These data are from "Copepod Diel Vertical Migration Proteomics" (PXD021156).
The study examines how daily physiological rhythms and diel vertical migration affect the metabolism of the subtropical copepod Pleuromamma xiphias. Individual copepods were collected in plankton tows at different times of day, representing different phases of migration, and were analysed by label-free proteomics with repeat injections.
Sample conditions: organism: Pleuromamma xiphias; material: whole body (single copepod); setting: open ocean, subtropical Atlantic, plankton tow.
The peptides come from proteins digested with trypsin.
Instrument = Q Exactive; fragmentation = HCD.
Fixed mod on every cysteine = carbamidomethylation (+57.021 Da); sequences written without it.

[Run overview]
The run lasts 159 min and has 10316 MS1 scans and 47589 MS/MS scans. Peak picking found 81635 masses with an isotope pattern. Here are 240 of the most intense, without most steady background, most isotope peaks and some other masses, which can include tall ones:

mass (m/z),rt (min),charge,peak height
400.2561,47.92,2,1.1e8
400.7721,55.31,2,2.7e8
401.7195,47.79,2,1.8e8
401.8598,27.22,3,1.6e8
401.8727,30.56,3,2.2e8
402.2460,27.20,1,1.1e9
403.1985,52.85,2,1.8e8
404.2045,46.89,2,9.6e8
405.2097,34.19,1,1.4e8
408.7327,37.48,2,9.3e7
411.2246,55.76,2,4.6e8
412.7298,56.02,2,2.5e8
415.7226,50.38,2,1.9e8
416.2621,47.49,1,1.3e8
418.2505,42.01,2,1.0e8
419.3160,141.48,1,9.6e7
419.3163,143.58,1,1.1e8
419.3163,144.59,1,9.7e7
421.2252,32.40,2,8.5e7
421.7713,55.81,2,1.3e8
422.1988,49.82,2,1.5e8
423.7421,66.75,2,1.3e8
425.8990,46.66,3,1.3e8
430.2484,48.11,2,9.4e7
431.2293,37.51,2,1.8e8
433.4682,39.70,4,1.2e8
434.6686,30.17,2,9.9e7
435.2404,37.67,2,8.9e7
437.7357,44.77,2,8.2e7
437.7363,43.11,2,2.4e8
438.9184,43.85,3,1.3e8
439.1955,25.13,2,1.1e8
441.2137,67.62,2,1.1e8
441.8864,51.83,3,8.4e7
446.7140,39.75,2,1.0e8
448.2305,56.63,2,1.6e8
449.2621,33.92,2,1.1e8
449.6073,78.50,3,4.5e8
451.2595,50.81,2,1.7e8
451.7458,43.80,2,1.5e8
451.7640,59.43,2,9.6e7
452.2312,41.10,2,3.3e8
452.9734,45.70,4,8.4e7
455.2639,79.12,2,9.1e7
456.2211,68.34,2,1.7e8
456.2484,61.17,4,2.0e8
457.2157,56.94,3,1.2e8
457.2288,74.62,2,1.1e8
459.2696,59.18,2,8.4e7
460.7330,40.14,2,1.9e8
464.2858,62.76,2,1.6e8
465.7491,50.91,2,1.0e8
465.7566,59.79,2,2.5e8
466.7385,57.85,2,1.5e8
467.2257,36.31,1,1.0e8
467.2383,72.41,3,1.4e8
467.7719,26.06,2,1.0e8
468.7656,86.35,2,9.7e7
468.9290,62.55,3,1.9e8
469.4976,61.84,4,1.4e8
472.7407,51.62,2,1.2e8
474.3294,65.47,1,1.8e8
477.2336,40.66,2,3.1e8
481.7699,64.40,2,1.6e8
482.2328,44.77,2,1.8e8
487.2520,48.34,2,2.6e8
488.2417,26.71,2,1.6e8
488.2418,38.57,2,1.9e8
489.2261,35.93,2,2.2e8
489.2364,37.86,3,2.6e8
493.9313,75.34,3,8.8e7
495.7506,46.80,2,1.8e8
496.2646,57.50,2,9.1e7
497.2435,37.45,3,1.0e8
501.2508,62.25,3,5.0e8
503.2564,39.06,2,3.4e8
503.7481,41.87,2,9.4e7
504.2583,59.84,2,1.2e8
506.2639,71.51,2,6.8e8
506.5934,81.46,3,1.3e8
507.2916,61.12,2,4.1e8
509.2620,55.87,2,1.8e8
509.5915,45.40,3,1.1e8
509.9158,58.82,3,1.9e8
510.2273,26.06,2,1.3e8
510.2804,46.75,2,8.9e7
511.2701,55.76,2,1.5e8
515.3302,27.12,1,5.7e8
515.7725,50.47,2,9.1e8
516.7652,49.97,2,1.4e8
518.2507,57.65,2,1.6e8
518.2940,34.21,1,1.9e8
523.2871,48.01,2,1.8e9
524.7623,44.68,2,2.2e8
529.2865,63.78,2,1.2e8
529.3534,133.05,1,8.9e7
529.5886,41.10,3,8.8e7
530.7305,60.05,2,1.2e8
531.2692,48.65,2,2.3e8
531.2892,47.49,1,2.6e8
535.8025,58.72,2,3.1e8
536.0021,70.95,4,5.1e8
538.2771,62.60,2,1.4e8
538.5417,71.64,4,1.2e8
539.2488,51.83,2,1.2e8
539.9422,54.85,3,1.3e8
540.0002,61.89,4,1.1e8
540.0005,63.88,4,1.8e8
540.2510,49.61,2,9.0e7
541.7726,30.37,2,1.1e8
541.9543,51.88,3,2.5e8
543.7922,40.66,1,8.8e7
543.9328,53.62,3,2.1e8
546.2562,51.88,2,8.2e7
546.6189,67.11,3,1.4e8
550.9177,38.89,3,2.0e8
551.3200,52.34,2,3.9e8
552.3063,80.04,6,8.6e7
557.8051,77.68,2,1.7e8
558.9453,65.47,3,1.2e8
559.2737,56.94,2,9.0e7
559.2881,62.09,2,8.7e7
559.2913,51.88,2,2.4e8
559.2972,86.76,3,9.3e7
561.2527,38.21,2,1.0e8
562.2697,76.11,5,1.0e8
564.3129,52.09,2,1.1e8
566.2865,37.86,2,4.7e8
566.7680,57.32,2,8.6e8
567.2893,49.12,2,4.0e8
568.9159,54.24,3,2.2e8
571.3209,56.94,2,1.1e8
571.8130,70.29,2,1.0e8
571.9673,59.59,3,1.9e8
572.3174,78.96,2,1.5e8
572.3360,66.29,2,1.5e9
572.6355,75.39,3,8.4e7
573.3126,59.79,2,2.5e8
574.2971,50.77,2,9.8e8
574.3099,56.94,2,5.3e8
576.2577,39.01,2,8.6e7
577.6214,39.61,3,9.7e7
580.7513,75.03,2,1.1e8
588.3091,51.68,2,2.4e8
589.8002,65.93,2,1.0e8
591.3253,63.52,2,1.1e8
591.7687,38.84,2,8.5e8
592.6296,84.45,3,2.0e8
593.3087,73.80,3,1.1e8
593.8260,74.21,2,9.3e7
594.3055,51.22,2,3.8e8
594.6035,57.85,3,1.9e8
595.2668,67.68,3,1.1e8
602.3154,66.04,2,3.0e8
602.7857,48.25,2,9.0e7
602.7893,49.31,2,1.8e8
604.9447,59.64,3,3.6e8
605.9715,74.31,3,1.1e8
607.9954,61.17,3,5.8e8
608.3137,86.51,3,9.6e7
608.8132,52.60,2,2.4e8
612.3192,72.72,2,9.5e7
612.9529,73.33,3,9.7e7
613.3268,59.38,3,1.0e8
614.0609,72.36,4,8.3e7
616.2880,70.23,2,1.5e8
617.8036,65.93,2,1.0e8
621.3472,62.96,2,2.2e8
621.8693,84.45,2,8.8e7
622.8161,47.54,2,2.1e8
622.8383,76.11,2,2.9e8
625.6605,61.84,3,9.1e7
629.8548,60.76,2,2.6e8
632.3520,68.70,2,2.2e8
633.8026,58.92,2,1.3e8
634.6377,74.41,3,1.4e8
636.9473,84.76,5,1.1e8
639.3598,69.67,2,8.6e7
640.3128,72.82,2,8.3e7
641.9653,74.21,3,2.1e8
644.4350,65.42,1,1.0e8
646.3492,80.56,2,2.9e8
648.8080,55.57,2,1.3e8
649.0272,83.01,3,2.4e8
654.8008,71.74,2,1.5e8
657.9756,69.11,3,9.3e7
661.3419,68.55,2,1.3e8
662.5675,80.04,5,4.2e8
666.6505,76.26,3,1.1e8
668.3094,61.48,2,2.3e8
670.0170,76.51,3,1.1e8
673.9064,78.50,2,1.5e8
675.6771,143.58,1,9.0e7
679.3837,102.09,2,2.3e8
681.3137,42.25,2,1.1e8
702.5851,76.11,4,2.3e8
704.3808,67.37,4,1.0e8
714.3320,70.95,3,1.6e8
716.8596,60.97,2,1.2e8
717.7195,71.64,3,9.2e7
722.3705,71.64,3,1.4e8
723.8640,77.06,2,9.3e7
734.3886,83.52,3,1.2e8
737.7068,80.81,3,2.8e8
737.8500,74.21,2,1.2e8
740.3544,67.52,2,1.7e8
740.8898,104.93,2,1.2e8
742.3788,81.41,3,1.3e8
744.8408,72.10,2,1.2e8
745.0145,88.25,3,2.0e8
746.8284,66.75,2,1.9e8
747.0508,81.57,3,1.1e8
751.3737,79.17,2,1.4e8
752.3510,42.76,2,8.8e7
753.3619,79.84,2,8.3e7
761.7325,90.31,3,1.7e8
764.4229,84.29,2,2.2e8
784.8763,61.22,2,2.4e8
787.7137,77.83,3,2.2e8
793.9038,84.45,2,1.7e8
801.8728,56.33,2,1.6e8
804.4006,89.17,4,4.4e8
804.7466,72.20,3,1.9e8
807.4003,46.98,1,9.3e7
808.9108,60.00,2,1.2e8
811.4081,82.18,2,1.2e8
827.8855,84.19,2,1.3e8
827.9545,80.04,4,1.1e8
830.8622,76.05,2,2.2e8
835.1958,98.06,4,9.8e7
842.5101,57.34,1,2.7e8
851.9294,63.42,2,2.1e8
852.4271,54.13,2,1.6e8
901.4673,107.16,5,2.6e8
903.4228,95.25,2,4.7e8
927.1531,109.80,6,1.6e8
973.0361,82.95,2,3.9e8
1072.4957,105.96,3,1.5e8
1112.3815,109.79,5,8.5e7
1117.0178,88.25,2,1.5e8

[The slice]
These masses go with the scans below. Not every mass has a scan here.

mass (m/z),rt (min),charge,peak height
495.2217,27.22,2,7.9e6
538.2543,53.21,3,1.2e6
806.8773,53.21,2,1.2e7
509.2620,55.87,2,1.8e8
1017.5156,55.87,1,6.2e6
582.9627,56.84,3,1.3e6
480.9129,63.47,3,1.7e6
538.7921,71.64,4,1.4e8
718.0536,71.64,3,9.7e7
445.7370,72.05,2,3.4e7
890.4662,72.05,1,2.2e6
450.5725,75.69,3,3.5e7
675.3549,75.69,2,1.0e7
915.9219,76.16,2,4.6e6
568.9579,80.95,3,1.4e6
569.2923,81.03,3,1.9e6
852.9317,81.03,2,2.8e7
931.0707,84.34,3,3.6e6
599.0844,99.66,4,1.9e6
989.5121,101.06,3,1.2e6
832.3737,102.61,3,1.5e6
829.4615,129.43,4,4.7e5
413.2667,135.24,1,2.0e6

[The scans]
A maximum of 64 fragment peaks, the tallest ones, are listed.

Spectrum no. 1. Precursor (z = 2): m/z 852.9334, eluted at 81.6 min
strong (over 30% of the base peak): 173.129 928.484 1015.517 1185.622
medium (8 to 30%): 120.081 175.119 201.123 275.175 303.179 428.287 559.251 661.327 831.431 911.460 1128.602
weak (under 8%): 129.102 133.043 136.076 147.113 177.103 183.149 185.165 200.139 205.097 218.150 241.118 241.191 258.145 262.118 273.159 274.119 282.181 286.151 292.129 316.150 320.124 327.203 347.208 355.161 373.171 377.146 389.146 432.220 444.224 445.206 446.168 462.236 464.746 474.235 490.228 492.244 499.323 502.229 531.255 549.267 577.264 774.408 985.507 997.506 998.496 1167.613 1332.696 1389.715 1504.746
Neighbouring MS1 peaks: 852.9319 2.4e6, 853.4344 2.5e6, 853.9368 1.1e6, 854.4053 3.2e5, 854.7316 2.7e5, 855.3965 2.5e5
Leading candidate: SIDGFGLSPGITQEQR (99%)
Ion assignments: y1 (175.119); y2 (303.179); y3 (432.220); y5 (661.327); y6 (774.408); y7 (831.431); y8 (928.484); y8^2 (464.746); y9 (1015.517); y10 (1128.602); y11 (1185.622); y12 (1332.696); y13 (1389.715); y14 (1504.746); b2 (201.123); b3 (316.150); b4 (373.171); b6 (577.264); y2-NH3 (286.151); y8-NH3 (911.460); y9-H2O (997.506); y9-NH3 (998.496); y11-H2O (1167.613); b4-H2O (355.161); b5-H2O (502.229); b6-H2O (559.251); a2 (173.129); a6 (549.267); internal-GF-CO (177.103); internal-GF (205.097); internal-GLS (258.145); internal-GFG (262.118); internal-DGF (320.124); internal-DGFG (377.146); imm. F (120.081)

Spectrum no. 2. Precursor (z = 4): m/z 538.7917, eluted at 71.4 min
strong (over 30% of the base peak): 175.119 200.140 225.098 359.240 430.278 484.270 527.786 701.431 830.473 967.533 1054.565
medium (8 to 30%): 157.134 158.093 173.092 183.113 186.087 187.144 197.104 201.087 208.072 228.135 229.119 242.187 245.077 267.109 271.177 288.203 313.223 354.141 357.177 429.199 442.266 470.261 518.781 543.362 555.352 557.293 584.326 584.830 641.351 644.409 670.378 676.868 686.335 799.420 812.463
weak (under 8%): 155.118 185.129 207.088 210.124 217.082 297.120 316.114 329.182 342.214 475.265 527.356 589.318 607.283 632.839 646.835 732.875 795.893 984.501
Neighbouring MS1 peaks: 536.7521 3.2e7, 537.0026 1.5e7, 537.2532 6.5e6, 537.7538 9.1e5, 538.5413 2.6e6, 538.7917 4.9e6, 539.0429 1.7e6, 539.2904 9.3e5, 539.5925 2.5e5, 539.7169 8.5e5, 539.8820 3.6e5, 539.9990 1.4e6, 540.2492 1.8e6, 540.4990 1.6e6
Leading candidate: AKLDELEAALHQSKEELAR at M+1 (98%)
Ion assignments: y1 (175.119); y3 (359.240); y11^2 (641.351); y12^2 (676.868); b2 (200.140); b3 (313.223); b5 (557.293); b6 (670.378); b7 (799.420); y1-NH3 (158.093); y3-NH3 (342.214); y11-NH3^2 (632.839); y13-NH3^2 (732.875); b2-NH3 (183.113)

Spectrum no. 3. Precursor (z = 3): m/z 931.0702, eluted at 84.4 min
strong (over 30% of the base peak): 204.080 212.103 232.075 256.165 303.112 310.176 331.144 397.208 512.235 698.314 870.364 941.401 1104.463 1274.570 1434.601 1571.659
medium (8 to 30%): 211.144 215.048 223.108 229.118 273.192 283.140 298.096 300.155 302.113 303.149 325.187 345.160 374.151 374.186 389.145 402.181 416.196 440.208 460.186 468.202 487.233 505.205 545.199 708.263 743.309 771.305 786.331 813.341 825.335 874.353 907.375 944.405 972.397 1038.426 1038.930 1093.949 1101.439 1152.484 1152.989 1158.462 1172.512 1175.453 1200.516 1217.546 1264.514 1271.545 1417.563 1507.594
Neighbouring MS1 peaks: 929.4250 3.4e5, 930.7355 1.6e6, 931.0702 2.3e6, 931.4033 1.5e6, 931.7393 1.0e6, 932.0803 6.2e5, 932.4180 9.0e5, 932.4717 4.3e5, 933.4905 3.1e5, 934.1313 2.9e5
Leading candidate: AIACAVEFDNQHCGIYAGDWDSYK at M+1 (90%) or AIACAVEFDN[+0.9840]QHCGIYAGDWDSYK (5%)
Ion assignments (best match): y2 (310.176); y3 (397.208); y4 (512.235); y5 (698.314); y6 (813.341); y7 (870.364); y8 (941.401); y9 (1104.463); y10 (1217.546); y11 (1274.570); y12 (1434.601); y13 (1571.659); y13^2 (786.331); y15^2 (907.375); y17^2 (1038.426); y19^2 (1152.484); b3 (256.165); b4 (416.196); b5 (487.233); y10-NH3 (1200.516); y12-NH3 (1417.563); y18-H2O^2 (1093.949); internal-AC-CO (204.080); internal-VE (229.118); internal-AC (232.075); internal-HC (298.096); internal-AVE (300.155); internal-DW (302.113); internal-ACA (303.112); internal-CAV (331.144); internal-IAC (345.160); internal-WDS (389.145); internal-ACAV (402.181); internal-CAVE (460.186); internal-HCGI (468.202); internal-FDNQ (505.205); y17^2 13C (1038.930); y19^2 13C (1152.989)

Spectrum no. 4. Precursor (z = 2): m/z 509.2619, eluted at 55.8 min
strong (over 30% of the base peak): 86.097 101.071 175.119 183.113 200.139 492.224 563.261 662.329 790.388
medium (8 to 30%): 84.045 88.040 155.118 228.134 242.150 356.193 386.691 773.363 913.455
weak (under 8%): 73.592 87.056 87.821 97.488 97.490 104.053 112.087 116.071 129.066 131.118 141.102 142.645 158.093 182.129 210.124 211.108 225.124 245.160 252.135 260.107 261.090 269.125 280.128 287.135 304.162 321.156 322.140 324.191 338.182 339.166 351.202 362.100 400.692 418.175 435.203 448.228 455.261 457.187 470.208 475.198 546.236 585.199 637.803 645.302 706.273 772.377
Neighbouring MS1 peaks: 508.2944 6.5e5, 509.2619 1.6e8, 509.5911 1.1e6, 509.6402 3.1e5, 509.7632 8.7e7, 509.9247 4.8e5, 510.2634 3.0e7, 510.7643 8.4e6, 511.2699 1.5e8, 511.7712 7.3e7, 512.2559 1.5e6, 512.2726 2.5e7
Leading candidate: NLQVAGMER (99%)
Ion assignments: y1 (175.119); y2 (304.162); y3 (435.203); y4 (492.224); y5 (563.261); y6 (662.329); y7 (790.388); b2 (228.134); b3 (356.193); b4 (455.261); y1-NH3 (158.093); y2-NH3 (287.135); y3-NH3 (418.175); y4-NH3 (475.198); y5-NH3 (546.236); y6-NH3 (645.302); y7-H2O (772.377); y7-NH3 (773.363); y7-H2O^2 (386.691); b2-H2O (210.124); b2-NH3 (211.108); b3-H2O (338.182); b3-NH3 (339.166); a1 (87.056); a2 (200.139); internal-AG (129.066); internal-LQ (242.150); internal-AGM (260.107); internal-ME (261.090); imm. E-H2O (84.045); imm. L/I (86.097); imm. Q (101.071); imm. M (104.053); imm. R-NH3 (112.087)

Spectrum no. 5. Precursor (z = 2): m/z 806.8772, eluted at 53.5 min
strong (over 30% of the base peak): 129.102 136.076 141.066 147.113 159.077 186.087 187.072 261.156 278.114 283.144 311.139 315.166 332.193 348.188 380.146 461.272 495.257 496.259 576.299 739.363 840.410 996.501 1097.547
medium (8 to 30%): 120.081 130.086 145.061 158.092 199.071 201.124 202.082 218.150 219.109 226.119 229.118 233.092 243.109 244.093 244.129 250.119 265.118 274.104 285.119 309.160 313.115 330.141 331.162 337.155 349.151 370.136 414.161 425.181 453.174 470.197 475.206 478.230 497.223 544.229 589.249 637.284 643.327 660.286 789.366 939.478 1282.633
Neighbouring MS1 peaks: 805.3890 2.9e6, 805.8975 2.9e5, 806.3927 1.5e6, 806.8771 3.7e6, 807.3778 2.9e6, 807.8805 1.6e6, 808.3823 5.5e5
Leading candidate: GESGGQTGVTYDISNK (99%)
Ion assignments: y1 (147.113); y2 (261.156); y3 (348.188); y4 (461.272); y5 (576.299); y6 (739.363); y7 (840.410); y8 (939.478); y9 (996.501); y10 (1097.547); y12 (1282.633); b2 (187.072); b3 (274.104); y1-H2O (129.102); y1-NH3 (130.086); y2-NH3 (244.129); y3-NH3 (331.162); b4-H2O (313.115); b5-H2O (370.136); a2 (159.077); internal-SG (145.061); internal-GQ-CO (158.092); internal-GQ (186.087); internal-VT (201.124); internal-SN (202.082); internal-DI (229.118); internal-GGQ (243.109); internal-TY (265.118); internal-ISN (315.166); internal-SGGQ (330.141); internal-TYD (380.146); imm. Y (136.076)

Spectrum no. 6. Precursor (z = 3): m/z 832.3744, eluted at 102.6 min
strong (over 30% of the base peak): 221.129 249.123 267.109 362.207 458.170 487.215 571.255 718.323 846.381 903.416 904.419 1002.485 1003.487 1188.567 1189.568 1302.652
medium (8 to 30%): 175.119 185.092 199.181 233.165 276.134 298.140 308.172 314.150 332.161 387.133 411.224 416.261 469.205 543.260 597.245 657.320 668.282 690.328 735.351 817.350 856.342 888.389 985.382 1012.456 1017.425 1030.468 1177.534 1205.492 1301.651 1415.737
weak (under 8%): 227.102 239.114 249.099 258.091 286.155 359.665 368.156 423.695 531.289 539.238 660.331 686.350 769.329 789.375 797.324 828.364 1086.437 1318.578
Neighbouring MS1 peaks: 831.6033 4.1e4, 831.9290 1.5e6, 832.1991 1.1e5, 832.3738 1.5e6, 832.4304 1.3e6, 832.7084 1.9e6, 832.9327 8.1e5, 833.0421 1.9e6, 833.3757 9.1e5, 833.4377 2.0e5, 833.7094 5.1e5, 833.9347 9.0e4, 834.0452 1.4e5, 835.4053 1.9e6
Leading candidate: CPEALFQPSFLGMEACGIHETT (99%)
Ion assignments: y4 (487.215); y6 (657.320); y7 (817.350); y8 (888.389); y9 (1017.425); y11 (1205.492); y12 (1318.578); b2 (258.091); b3 (387.133); b4 (458.170); b5 (571.255); b6 (718.323); b7 (846.381); b9 (1030.468); b10 (1177.534); y4-H2O (469.205); b7-H2O (828.364); b9-H2O (1012.456); a5 (543.260); a6 (690.328); internal-PEA (298.140); internal-GIH (308.172); internal-PSF-H2O (314.150); internal-PSF (332.161); internal-HET (368.156); internal-PEAL (411.224); internal-PEALFQ (686.350)

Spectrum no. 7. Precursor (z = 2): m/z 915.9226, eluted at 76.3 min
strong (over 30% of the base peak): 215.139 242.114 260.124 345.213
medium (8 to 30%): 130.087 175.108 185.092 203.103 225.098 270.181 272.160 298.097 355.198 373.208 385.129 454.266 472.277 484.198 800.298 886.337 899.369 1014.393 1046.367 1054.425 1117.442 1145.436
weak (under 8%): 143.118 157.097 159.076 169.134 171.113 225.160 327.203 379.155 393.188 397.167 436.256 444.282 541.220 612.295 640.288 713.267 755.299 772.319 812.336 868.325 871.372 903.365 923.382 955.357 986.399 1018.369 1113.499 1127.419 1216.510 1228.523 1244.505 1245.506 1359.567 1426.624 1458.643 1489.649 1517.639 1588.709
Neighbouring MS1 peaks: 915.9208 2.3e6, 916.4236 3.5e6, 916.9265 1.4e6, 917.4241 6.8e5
Leading candidate: TTGLVCDSGDGVSHMVPV (90%)
Ion assignments: y2 (215.139); y13 (1359.567); y14 (1458.643); b2 (203.103); b3 (260.124); b4 (373.208); b5 (472.277); b15 (1517.639); b2-H2O (185.092); b3-H2O (242.114); b4-H2O (355.198); b5-H2O (454.266); a2 (175.108); a4 (345.213); a5 (444.282); a15 (1489.649); internal-GL-CO (143.118); internal-GV (157.097); internal-TG (159.076); internal-GL (171.113); internal-SH (225.098); internal-GLV (270.181); internal-TGL (272.160)

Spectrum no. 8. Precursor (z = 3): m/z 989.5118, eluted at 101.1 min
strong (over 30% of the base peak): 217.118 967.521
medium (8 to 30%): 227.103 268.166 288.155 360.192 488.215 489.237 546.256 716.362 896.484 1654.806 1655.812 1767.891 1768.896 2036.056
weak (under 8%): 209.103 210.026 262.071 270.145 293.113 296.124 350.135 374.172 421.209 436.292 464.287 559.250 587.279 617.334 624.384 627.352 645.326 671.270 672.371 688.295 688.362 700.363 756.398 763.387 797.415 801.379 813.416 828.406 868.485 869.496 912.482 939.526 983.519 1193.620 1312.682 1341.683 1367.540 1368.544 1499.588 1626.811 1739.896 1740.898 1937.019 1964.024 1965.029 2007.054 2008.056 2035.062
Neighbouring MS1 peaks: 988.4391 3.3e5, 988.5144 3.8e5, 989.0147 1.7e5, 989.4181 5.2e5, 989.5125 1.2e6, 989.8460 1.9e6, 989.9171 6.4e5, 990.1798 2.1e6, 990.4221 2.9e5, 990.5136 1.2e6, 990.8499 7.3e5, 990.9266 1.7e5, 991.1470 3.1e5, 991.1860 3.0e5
Leading candidate: DLNDLKQELELDEHKVP[+15.9949]IEELFQR (20%) or DLNDLKQELELDEH[+15.9949]KVPIEELFQR (15%)
Ion assignments (best match): y13 (1655.812); y14 (1768.896); y21^2 (1312.682); precursor-H2O^3 (983.519)

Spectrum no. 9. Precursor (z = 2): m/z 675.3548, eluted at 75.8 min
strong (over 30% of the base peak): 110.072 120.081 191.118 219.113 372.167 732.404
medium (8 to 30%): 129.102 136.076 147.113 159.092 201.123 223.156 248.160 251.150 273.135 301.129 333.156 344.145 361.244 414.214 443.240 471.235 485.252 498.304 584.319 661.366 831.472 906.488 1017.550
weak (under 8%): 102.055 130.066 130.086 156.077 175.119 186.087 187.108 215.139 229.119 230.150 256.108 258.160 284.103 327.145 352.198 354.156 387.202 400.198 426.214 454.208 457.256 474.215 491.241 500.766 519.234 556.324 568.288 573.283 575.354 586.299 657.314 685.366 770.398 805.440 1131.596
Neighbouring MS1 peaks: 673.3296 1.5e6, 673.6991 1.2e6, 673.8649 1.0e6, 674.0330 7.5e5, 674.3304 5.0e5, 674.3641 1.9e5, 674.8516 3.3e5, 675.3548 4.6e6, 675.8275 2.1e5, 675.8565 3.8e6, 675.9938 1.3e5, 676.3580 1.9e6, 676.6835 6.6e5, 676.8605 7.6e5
Leading candidate: FANWVAYHITK (99%)
Ion assignments: y1 (147.113); y2 (248.160); y3 (361.244); y4 (498.304); y5 (661.366); y6 (732.404); y7 (831.472); y8 (1017.550); y9 (1131.596); b2 (219.113); b3 (333.156); b4 (519.234); y1-H2O (129.102); y1-NH3 (130.086); y2-H2O (230.150); y8-NH3^2 (500.766); a2 (191.118); a4 (491.241); internal-AN (186.087); internal-IT (215.139); internal-HI-CO (223.156); internal-HI (251.150); internal-NW-CO (273.135); internal-NW (301.129); internal-HIT (352.198); internal-ANW (372.167); internal-NWV (400.198); internal-YHI (414.214); internal-ANWV (471.235); internal-AYHI (485.252); imm. H (110.072); imm. F (120.081); imm. Y (136.076); imm. W (159.092)

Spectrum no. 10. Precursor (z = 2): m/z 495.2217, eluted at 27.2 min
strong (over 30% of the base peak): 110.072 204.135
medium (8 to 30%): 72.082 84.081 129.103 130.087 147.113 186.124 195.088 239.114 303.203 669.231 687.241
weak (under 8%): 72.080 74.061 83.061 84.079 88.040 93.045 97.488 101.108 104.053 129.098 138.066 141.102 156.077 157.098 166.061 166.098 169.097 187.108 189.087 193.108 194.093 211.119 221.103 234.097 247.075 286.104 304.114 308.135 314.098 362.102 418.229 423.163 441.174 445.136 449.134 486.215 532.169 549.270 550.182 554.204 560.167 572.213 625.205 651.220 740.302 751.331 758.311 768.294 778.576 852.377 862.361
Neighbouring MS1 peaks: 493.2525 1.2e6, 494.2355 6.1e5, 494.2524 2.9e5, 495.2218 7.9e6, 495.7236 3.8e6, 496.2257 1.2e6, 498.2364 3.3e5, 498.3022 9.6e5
Leading candidate: HTSDMDVGK (99%)
Ion assignments: y1 (147.113); y2 (204.135); y3 (303.203); y4 (418.229); y5 (549.270); y7 (751.331); y8 (852.377); b2 (239.114); b4 (441.174); b5 (572.213); b6 (687.241); y1-H2O (129.103); y1-NH3 (130.087); y2-H2O (186.124); y2-NH3 (187.108); b2-H2O (221.103); b3-H2O (308.135); b4-H2O (423.163); b5-H2O (554.204); b6-H2O (669.231); b7-H2O (768.294); a2 (211.119); precursor-H2O^2 (486.215); internal-VG (157.098); internal-TS (189.087); internal-DM (247.075); internal-TSD-H2O (286.104); internal-TSD (304.114); internal-DMD (362.102); internal-SDMD (449.134); imm. V (72.082); imm. T (74.061); imm. K-NH3 (84.081); imm. D (88.040); imm. K (101.108); imm. M (104.053); imm. H (110.072)

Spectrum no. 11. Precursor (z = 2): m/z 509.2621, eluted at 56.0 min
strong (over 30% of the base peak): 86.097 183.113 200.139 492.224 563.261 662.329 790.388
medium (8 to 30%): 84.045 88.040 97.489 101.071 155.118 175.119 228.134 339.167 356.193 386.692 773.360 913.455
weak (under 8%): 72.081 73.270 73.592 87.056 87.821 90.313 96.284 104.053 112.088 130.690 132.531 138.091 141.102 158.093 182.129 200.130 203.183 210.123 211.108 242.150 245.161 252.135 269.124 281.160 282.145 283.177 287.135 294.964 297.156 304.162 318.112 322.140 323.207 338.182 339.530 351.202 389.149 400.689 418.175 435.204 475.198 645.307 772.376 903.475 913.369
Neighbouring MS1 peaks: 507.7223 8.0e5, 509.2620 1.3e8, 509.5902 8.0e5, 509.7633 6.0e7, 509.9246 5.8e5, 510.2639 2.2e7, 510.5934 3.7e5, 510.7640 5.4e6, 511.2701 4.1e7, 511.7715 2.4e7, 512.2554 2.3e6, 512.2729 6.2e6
Same precursor as scan 4 and at about the same time. Recurring here: that scan's b3, y1, y2, y3, y4, y5, y6 and y7.
Leading candidate: NLQVAGMER (99%)
Ion assignments: y1 (175.119); y2 (304.162); y3 (435.204); y4 (492.224); y5 (563.261); y6 (662.329); y7 (790.388); y8 (903.475); b2 (228.134); b3 (356.193); y1-NH3 (158.093); y2-NH3 (287.135); y3-NH3 (418.175); y4-NH3 (475.198); y6-NH3 (645.307); y7-H2O (772.376); y7-NH3 (773.360); y7-H2O^2 (386.692); b2-H2O (210.123); b2-NH3 (211.108); b3-H2O (338.182); b3-NH3 (339.167); a1 (87.056); a2 (200.139); internal-LQ (242.150); internal-GME (318.112); internal-AGME (389.149); imm. V (72.081); imm. E-H2O (84.045); imm. L/I (86.097); imm. Q (101.071); imm. M (104.053); imm. R-NH3 (112.088)

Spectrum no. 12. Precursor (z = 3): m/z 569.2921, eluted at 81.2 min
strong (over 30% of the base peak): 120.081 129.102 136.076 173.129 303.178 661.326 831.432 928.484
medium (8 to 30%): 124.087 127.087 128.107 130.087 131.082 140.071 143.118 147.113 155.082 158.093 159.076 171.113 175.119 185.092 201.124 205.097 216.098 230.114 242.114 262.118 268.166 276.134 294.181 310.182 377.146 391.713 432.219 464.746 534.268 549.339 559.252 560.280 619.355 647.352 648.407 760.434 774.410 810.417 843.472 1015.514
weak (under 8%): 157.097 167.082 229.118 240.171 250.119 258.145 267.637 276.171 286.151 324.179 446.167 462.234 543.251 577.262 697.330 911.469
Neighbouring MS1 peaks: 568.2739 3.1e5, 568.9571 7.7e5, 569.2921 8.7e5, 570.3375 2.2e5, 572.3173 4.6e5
Leading candidate: SIDGFGLSPGITQEQR at M+1 (99%)
Ion assignments: y1 (175.119); y2 (303.178); y3 (432.219); y4 (560.280); y5 (661.326); y6 (774.410); y7 (831.432); y8 (928.484); y8^2 (464.746); y9 (1015.514); b2 (201.124); b6 (577.262); y1-NH3 (158.093); y2-NH3 (286.151); y4-NH3 (543.251); b6-H2O (559.252); a2 (173.129); internal-PG-CO (127.087); internal-GL-CO (143.118); internal-PG (155.082); internal-SP-CO (157.097); internal-SP-H2O (167.082); internal-GL (171.113); internal-SP (185.092); internal-GF (205.097); internal-ID (229.118); internal-TQ (230.114); internal-SPG (242.114); internal-GLS (258.145); internal-GFG (262.118); internal-PGI (268.166); internal-DGFG (377.146); imm. F (120.081)

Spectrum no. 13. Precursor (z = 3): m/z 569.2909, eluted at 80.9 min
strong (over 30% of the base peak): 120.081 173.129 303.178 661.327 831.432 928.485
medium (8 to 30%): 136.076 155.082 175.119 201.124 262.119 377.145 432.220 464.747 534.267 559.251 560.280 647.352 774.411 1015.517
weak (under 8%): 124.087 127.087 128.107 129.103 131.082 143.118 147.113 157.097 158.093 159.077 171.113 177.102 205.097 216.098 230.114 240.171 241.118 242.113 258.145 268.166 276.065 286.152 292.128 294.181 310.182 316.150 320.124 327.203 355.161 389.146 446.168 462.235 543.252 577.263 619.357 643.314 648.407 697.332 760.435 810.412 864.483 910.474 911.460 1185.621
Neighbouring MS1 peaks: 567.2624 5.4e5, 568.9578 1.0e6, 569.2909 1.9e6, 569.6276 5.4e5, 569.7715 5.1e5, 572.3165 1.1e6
Leading candidate: SIDGFGLSPGITQEQR at M+1 (99%)
Ion assignments: y1 (175.119); y2 (303.178); y3 (432.220); y4 (560.280); y5 (661.327); y6 (774.411); y7 (831.432); y8 (928.485); y8^2 (464.747); y9 (1015.517); y11 (1185.621); b2 (201.124); b3 (316.150); b6 (577.263); y1-NH3 (158.093); y2-NH3 (286.152); y4-NH3 (543.252); y5-H2O (643.314); y8-H2O (910.474); y8-NH3 (911.460); b4-H2O (355.161); b6-H2O (559.251); a2 (173.129); internal-PG-CO (127.087); internal-GL-CO (143.118); internal-PG (155.082); internal-GL (171.113); internal-GF-CO (177.102); internal-GF (205.097); internal-TQ (230.114); internal-SPG (242.113); internal-GLS (258.145); internal-GFG (262.119); internal-PGI (268.166); internal-DGF (320.124); internal-DGFG (377.145); imm. F (120.081)

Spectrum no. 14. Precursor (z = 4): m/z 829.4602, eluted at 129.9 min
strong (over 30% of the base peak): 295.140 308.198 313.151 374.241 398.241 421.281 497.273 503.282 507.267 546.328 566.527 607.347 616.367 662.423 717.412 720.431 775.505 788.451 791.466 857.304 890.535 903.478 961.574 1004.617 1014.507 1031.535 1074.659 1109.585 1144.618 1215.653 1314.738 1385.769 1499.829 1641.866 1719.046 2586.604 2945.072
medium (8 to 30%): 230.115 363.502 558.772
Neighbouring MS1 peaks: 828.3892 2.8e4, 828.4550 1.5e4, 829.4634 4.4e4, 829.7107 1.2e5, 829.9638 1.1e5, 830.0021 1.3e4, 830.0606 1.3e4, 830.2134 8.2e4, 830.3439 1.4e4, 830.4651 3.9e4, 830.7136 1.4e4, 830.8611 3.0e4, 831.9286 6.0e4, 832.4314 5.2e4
Leading candidate: no reliable match

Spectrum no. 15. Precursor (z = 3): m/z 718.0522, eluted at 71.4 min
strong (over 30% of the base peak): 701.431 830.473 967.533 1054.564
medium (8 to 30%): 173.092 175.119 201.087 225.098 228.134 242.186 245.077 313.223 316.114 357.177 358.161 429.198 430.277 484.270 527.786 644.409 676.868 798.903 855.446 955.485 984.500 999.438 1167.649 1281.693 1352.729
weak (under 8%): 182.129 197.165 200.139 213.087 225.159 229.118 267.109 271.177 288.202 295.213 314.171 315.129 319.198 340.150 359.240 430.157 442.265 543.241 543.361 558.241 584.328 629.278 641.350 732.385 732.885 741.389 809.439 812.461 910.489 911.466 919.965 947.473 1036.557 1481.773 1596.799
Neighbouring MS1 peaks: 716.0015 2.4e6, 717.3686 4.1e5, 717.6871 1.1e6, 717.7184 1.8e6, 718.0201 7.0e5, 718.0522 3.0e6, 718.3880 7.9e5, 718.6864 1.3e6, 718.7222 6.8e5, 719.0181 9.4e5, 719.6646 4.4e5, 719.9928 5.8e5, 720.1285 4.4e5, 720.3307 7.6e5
Leading candidate: AKLDELEAALHQSKEELAR at M+1 (85%)
Ion assignments: y1 (175.119); y3 (359.240); y11 (1281.693); y11^2 (641.350); y12 (1352.729); y12^2 (676.868); y13 (1481.773); y13^2 (741.389); y16^2 (919.965); b2 (200.139); b3 (313.223); y13-H2O^2 (732.385); b2-H2O (182.129); b3-H2O (295.213); internal-LEA (314.171); internal-LDE-H2O (340.150); internal-LDE (358.161); y13-H2O^2 13C (732.885)

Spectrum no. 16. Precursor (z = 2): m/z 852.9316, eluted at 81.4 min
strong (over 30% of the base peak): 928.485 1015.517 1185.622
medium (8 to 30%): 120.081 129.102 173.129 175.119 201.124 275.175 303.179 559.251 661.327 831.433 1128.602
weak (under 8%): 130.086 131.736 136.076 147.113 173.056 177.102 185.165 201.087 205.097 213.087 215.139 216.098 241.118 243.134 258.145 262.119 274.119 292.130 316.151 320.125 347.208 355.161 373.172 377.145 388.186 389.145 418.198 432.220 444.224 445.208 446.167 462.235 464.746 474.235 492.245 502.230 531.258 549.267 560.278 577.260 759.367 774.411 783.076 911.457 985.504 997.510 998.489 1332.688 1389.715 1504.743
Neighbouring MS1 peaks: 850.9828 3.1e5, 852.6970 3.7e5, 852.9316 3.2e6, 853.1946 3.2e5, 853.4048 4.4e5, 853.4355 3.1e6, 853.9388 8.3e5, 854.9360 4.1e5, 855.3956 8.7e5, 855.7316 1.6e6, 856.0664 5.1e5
Same precursor as scan 1 and at about the same time. The peaks in common include that scan's y8, y8^2, y9, y10, y11, y12, y13 and y14.
Leading candidate: SIDGFGLSPGITQEQR (99%)
Ion assignments: y1 (175.119); y2 (303.179); y3 (432.220); y4 (560.278); y5 (661.327); y6 (774.411); y7 (831.433); y8 (928.485); y8^2 (464.746); y9 (1015.517); y10 (1128.602); y11 (1185.622); y12 (1332.688); y13 (1389.715); y14 (1504.743); b2 (201.124); b3 (316.151); b4 (373.172); b6 (577.260); y8-NH3 (911.457); y9-H2O (997.510); y9-NH3 (998.489); b4-H2O (355.161); b5-H2O (502.230); b6-H2O (559.251); b8-H2O (759.367); a2 (173.129); a6 (549.267); internal-DG (173.056); internal-GF-CO (177.102); internal-GF (205.097); internal-IT (215.139); internal-GLS (258.145); internal-GFG (262.119); internal-DGF (320.125); internal-DGFG (377.145); imm. F (120.081)

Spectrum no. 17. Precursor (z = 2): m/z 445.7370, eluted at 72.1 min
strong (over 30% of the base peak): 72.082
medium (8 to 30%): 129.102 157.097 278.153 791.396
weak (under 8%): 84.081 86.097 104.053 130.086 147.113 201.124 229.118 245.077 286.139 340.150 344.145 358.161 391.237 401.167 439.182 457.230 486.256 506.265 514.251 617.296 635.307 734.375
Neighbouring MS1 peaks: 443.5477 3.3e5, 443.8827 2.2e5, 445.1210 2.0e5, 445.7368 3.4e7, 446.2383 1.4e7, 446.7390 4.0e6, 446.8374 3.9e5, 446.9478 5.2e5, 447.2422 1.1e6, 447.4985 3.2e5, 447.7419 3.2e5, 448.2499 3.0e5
Leading candidate: VGVEN[+0.9840]LMK (99%)
Ion assignments: y1 (147.113); y2 (278.153); y3 (391.237); y4 (506.265); y5 (635.307); y6 (734.375); y7 (791.396); b2 (157.097); y1-NH3 (130.086); y5-H2O (617.296); a2 (129.102); internal-VE-CO (201.124); internal-VE (229.118); internal-EN[+0.9840] (245.077); internal-GVE (286.139); internal-EN[+0.9840]L-H2O (340.150); internal-VEN[+0.9840] (344.145); internal-EN[+0.9840]L (358.161); internal-GVEN[+0.9840] (401.167); internal-VEN[+0.9840]L (457.230); imm. V (72.082); imm. K-NH3 (84.081); imm. L/I (86.097); imm. M (104.053)

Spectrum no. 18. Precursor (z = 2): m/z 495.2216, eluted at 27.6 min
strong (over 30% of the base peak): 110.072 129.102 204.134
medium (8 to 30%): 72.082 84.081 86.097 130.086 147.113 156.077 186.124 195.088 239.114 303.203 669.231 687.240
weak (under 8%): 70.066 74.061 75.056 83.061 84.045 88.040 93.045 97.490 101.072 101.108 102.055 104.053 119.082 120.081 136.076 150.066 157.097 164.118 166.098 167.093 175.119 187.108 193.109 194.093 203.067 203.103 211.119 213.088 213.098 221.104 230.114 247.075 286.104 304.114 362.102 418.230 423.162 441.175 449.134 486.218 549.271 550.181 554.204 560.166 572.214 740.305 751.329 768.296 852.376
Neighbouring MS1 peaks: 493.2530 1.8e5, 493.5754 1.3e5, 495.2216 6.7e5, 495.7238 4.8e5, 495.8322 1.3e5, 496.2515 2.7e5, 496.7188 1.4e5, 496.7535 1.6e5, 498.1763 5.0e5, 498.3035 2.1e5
The same precursor as scan 10 and at about the same time. The peaks in common include that scan's b6, y1, y2, y3, y4, y5, y7 and y8.
Leading candidate: HTSDMDVGK (99%)
Ion assignments: y1 (147.113); y2 (204.134); y3 (303.203); y4 (418.230); y5 (549.271); y7 (751.329); y8 (852.376); b2 (239.114); b4 (441.175); b5 (572.214); b6 (687.240); y1-H2O (129.102); y1-NH3 (130.086); y2-H2O (186.124); y2-NH3 (187.108); b2-H2O (221.104); b4-H2O (423.162); b5-H2O (554.204); b6-H2O (669.231); b7-H2O (768.296); a2 (211.119); precursor-H2O^2 (486.218); internal-VG (157.097); internal-SD (203.067); internal-DM (247.075); internal-TSD-H2O (286.104); internal-TSD (304.114); internal-DMD (362.102); internal-SDMD (449.134); imm. V (72.082); imm. T (74.061); imm. K-NH3 (84.081); imm. D (88.040); imm. K (101.108); imm. M (104.053); imm. H (110.072)

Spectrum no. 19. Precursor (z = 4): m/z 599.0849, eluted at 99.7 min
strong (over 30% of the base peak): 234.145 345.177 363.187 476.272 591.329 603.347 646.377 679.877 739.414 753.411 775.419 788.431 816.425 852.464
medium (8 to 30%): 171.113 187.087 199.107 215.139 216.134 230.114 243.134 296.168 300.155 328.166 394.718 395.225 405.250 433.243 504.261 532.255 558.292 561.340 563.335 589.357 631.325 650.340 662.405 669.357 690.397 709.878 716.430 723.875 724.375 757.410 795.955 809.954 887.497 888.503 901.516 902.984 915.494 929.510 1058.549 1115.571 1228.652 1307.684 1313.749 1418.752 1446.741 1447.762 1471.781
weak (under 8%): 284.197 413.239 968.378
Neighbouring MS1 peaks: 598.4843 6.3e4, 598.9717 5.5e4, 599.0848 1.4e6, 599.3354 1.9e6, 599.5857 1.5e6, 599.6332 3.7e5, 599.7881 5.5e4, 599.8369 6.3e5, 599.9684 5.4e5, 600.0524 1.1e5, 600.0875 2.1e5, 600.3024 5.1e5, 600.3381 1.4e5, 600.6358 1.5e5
Leading candidate: unidentified

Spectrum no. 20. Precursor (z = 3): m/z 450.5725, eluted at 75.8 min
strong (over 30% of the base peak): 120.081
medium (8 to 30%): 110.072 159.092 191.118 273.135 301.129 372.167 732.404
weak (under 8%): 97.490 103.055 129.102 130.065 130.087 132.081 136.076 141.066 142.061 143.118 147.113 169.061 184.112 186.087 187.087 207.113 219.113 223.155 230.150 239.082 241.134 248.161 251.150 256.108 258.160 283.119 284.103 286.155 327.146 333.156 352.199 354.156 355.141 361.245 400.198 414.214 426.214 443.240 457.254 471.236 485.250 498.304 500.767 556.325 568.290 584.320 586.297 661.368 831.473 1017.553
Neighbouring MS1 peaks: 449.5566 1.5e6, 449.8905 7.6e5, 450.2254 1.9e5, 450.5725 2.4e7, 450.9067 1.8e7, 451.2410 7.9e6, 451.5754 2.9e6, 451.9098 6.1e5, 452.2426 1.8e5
Same neutral mass as scan 9, in a different charge state and at about the same time. The peaks in common include scan 9's y1, y2, y3, y4, y5, y6, y7 and y8.
Leading candidate: FANWVAYHITK (99%)
Ion assignments: y1 (147.113); y2 (248.161); y3 (361.245); y4 (498.304); y5 (661.368); y6 (732.404); y7 (831.473); y8 (1017.553); b2 (219.113); b3 (333.156); y1-H2O (129.102); y1-NH3 (130.087); y2-H2O (230.150); y8-NH3^2 (500.767); a2 (191.118); internal-AN (186.087); internal-HI-CO (223.155); internal-HI (251.150); internal-WV-CO (258.160); internal-NW-CO (273.135); internal-WV (286.155); internal-NW (301.129); internal-HIT (352.199); internal-ANW (372.167); internal-NWV (400.198); internal-YHI (414.214); internal-ANWV (471.236); internal-AYHI (485.250); imm. H (110.072); imm. F (120.081); imm. Y (136.076); imm. W (159.092)

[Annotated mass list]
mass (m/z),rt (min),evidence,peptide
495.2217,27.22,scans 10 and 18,HTSDMDVGK
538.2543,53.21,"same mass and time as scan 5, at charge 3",GESGGQTGVTYDISNK
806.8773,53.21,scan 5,GESGGQTGVTYDISNK
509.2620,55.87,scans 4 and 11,NLQVAGMER
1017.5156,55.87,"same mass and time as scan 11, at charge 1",NLQVAGMER
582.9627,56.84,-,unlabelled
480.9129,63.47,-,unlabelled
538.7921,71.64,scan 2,AKLDELEAALHQSKEELAR at M+1
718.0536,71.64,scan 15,AKLDELEAALHQSKEELAR at M+1
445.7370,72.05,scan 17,VGVEN[+0.9840]LMK
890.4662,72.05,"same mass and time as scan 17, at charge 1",VGVEN[+0.9840]LMK
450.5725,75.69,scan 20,FANWVAYHITK
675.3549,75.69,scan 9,FANWVAYHITK
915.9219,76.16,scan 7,TTGLVCDSGDGVSHMVPV
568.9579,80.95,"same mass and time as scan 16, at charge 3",SIDGFGLSPGITQEQR
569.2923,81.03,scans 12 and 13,SIDGFGLSPGITQEQR at M+1
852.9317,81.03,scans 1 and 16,SIDGFGLSPGITQEQR
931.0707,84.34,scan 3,AIACAVEFDNQHCGIYAGDWDSYK at M+1
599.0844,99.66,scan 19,unlabelled
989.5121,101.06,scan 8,DLNDLKQELELDEHKVP[+15.9949]IEELFQR (only a guess)
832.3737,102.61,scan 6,CPEALFQPSFLGMEACGIHETT
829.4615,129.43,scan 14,unlabelled
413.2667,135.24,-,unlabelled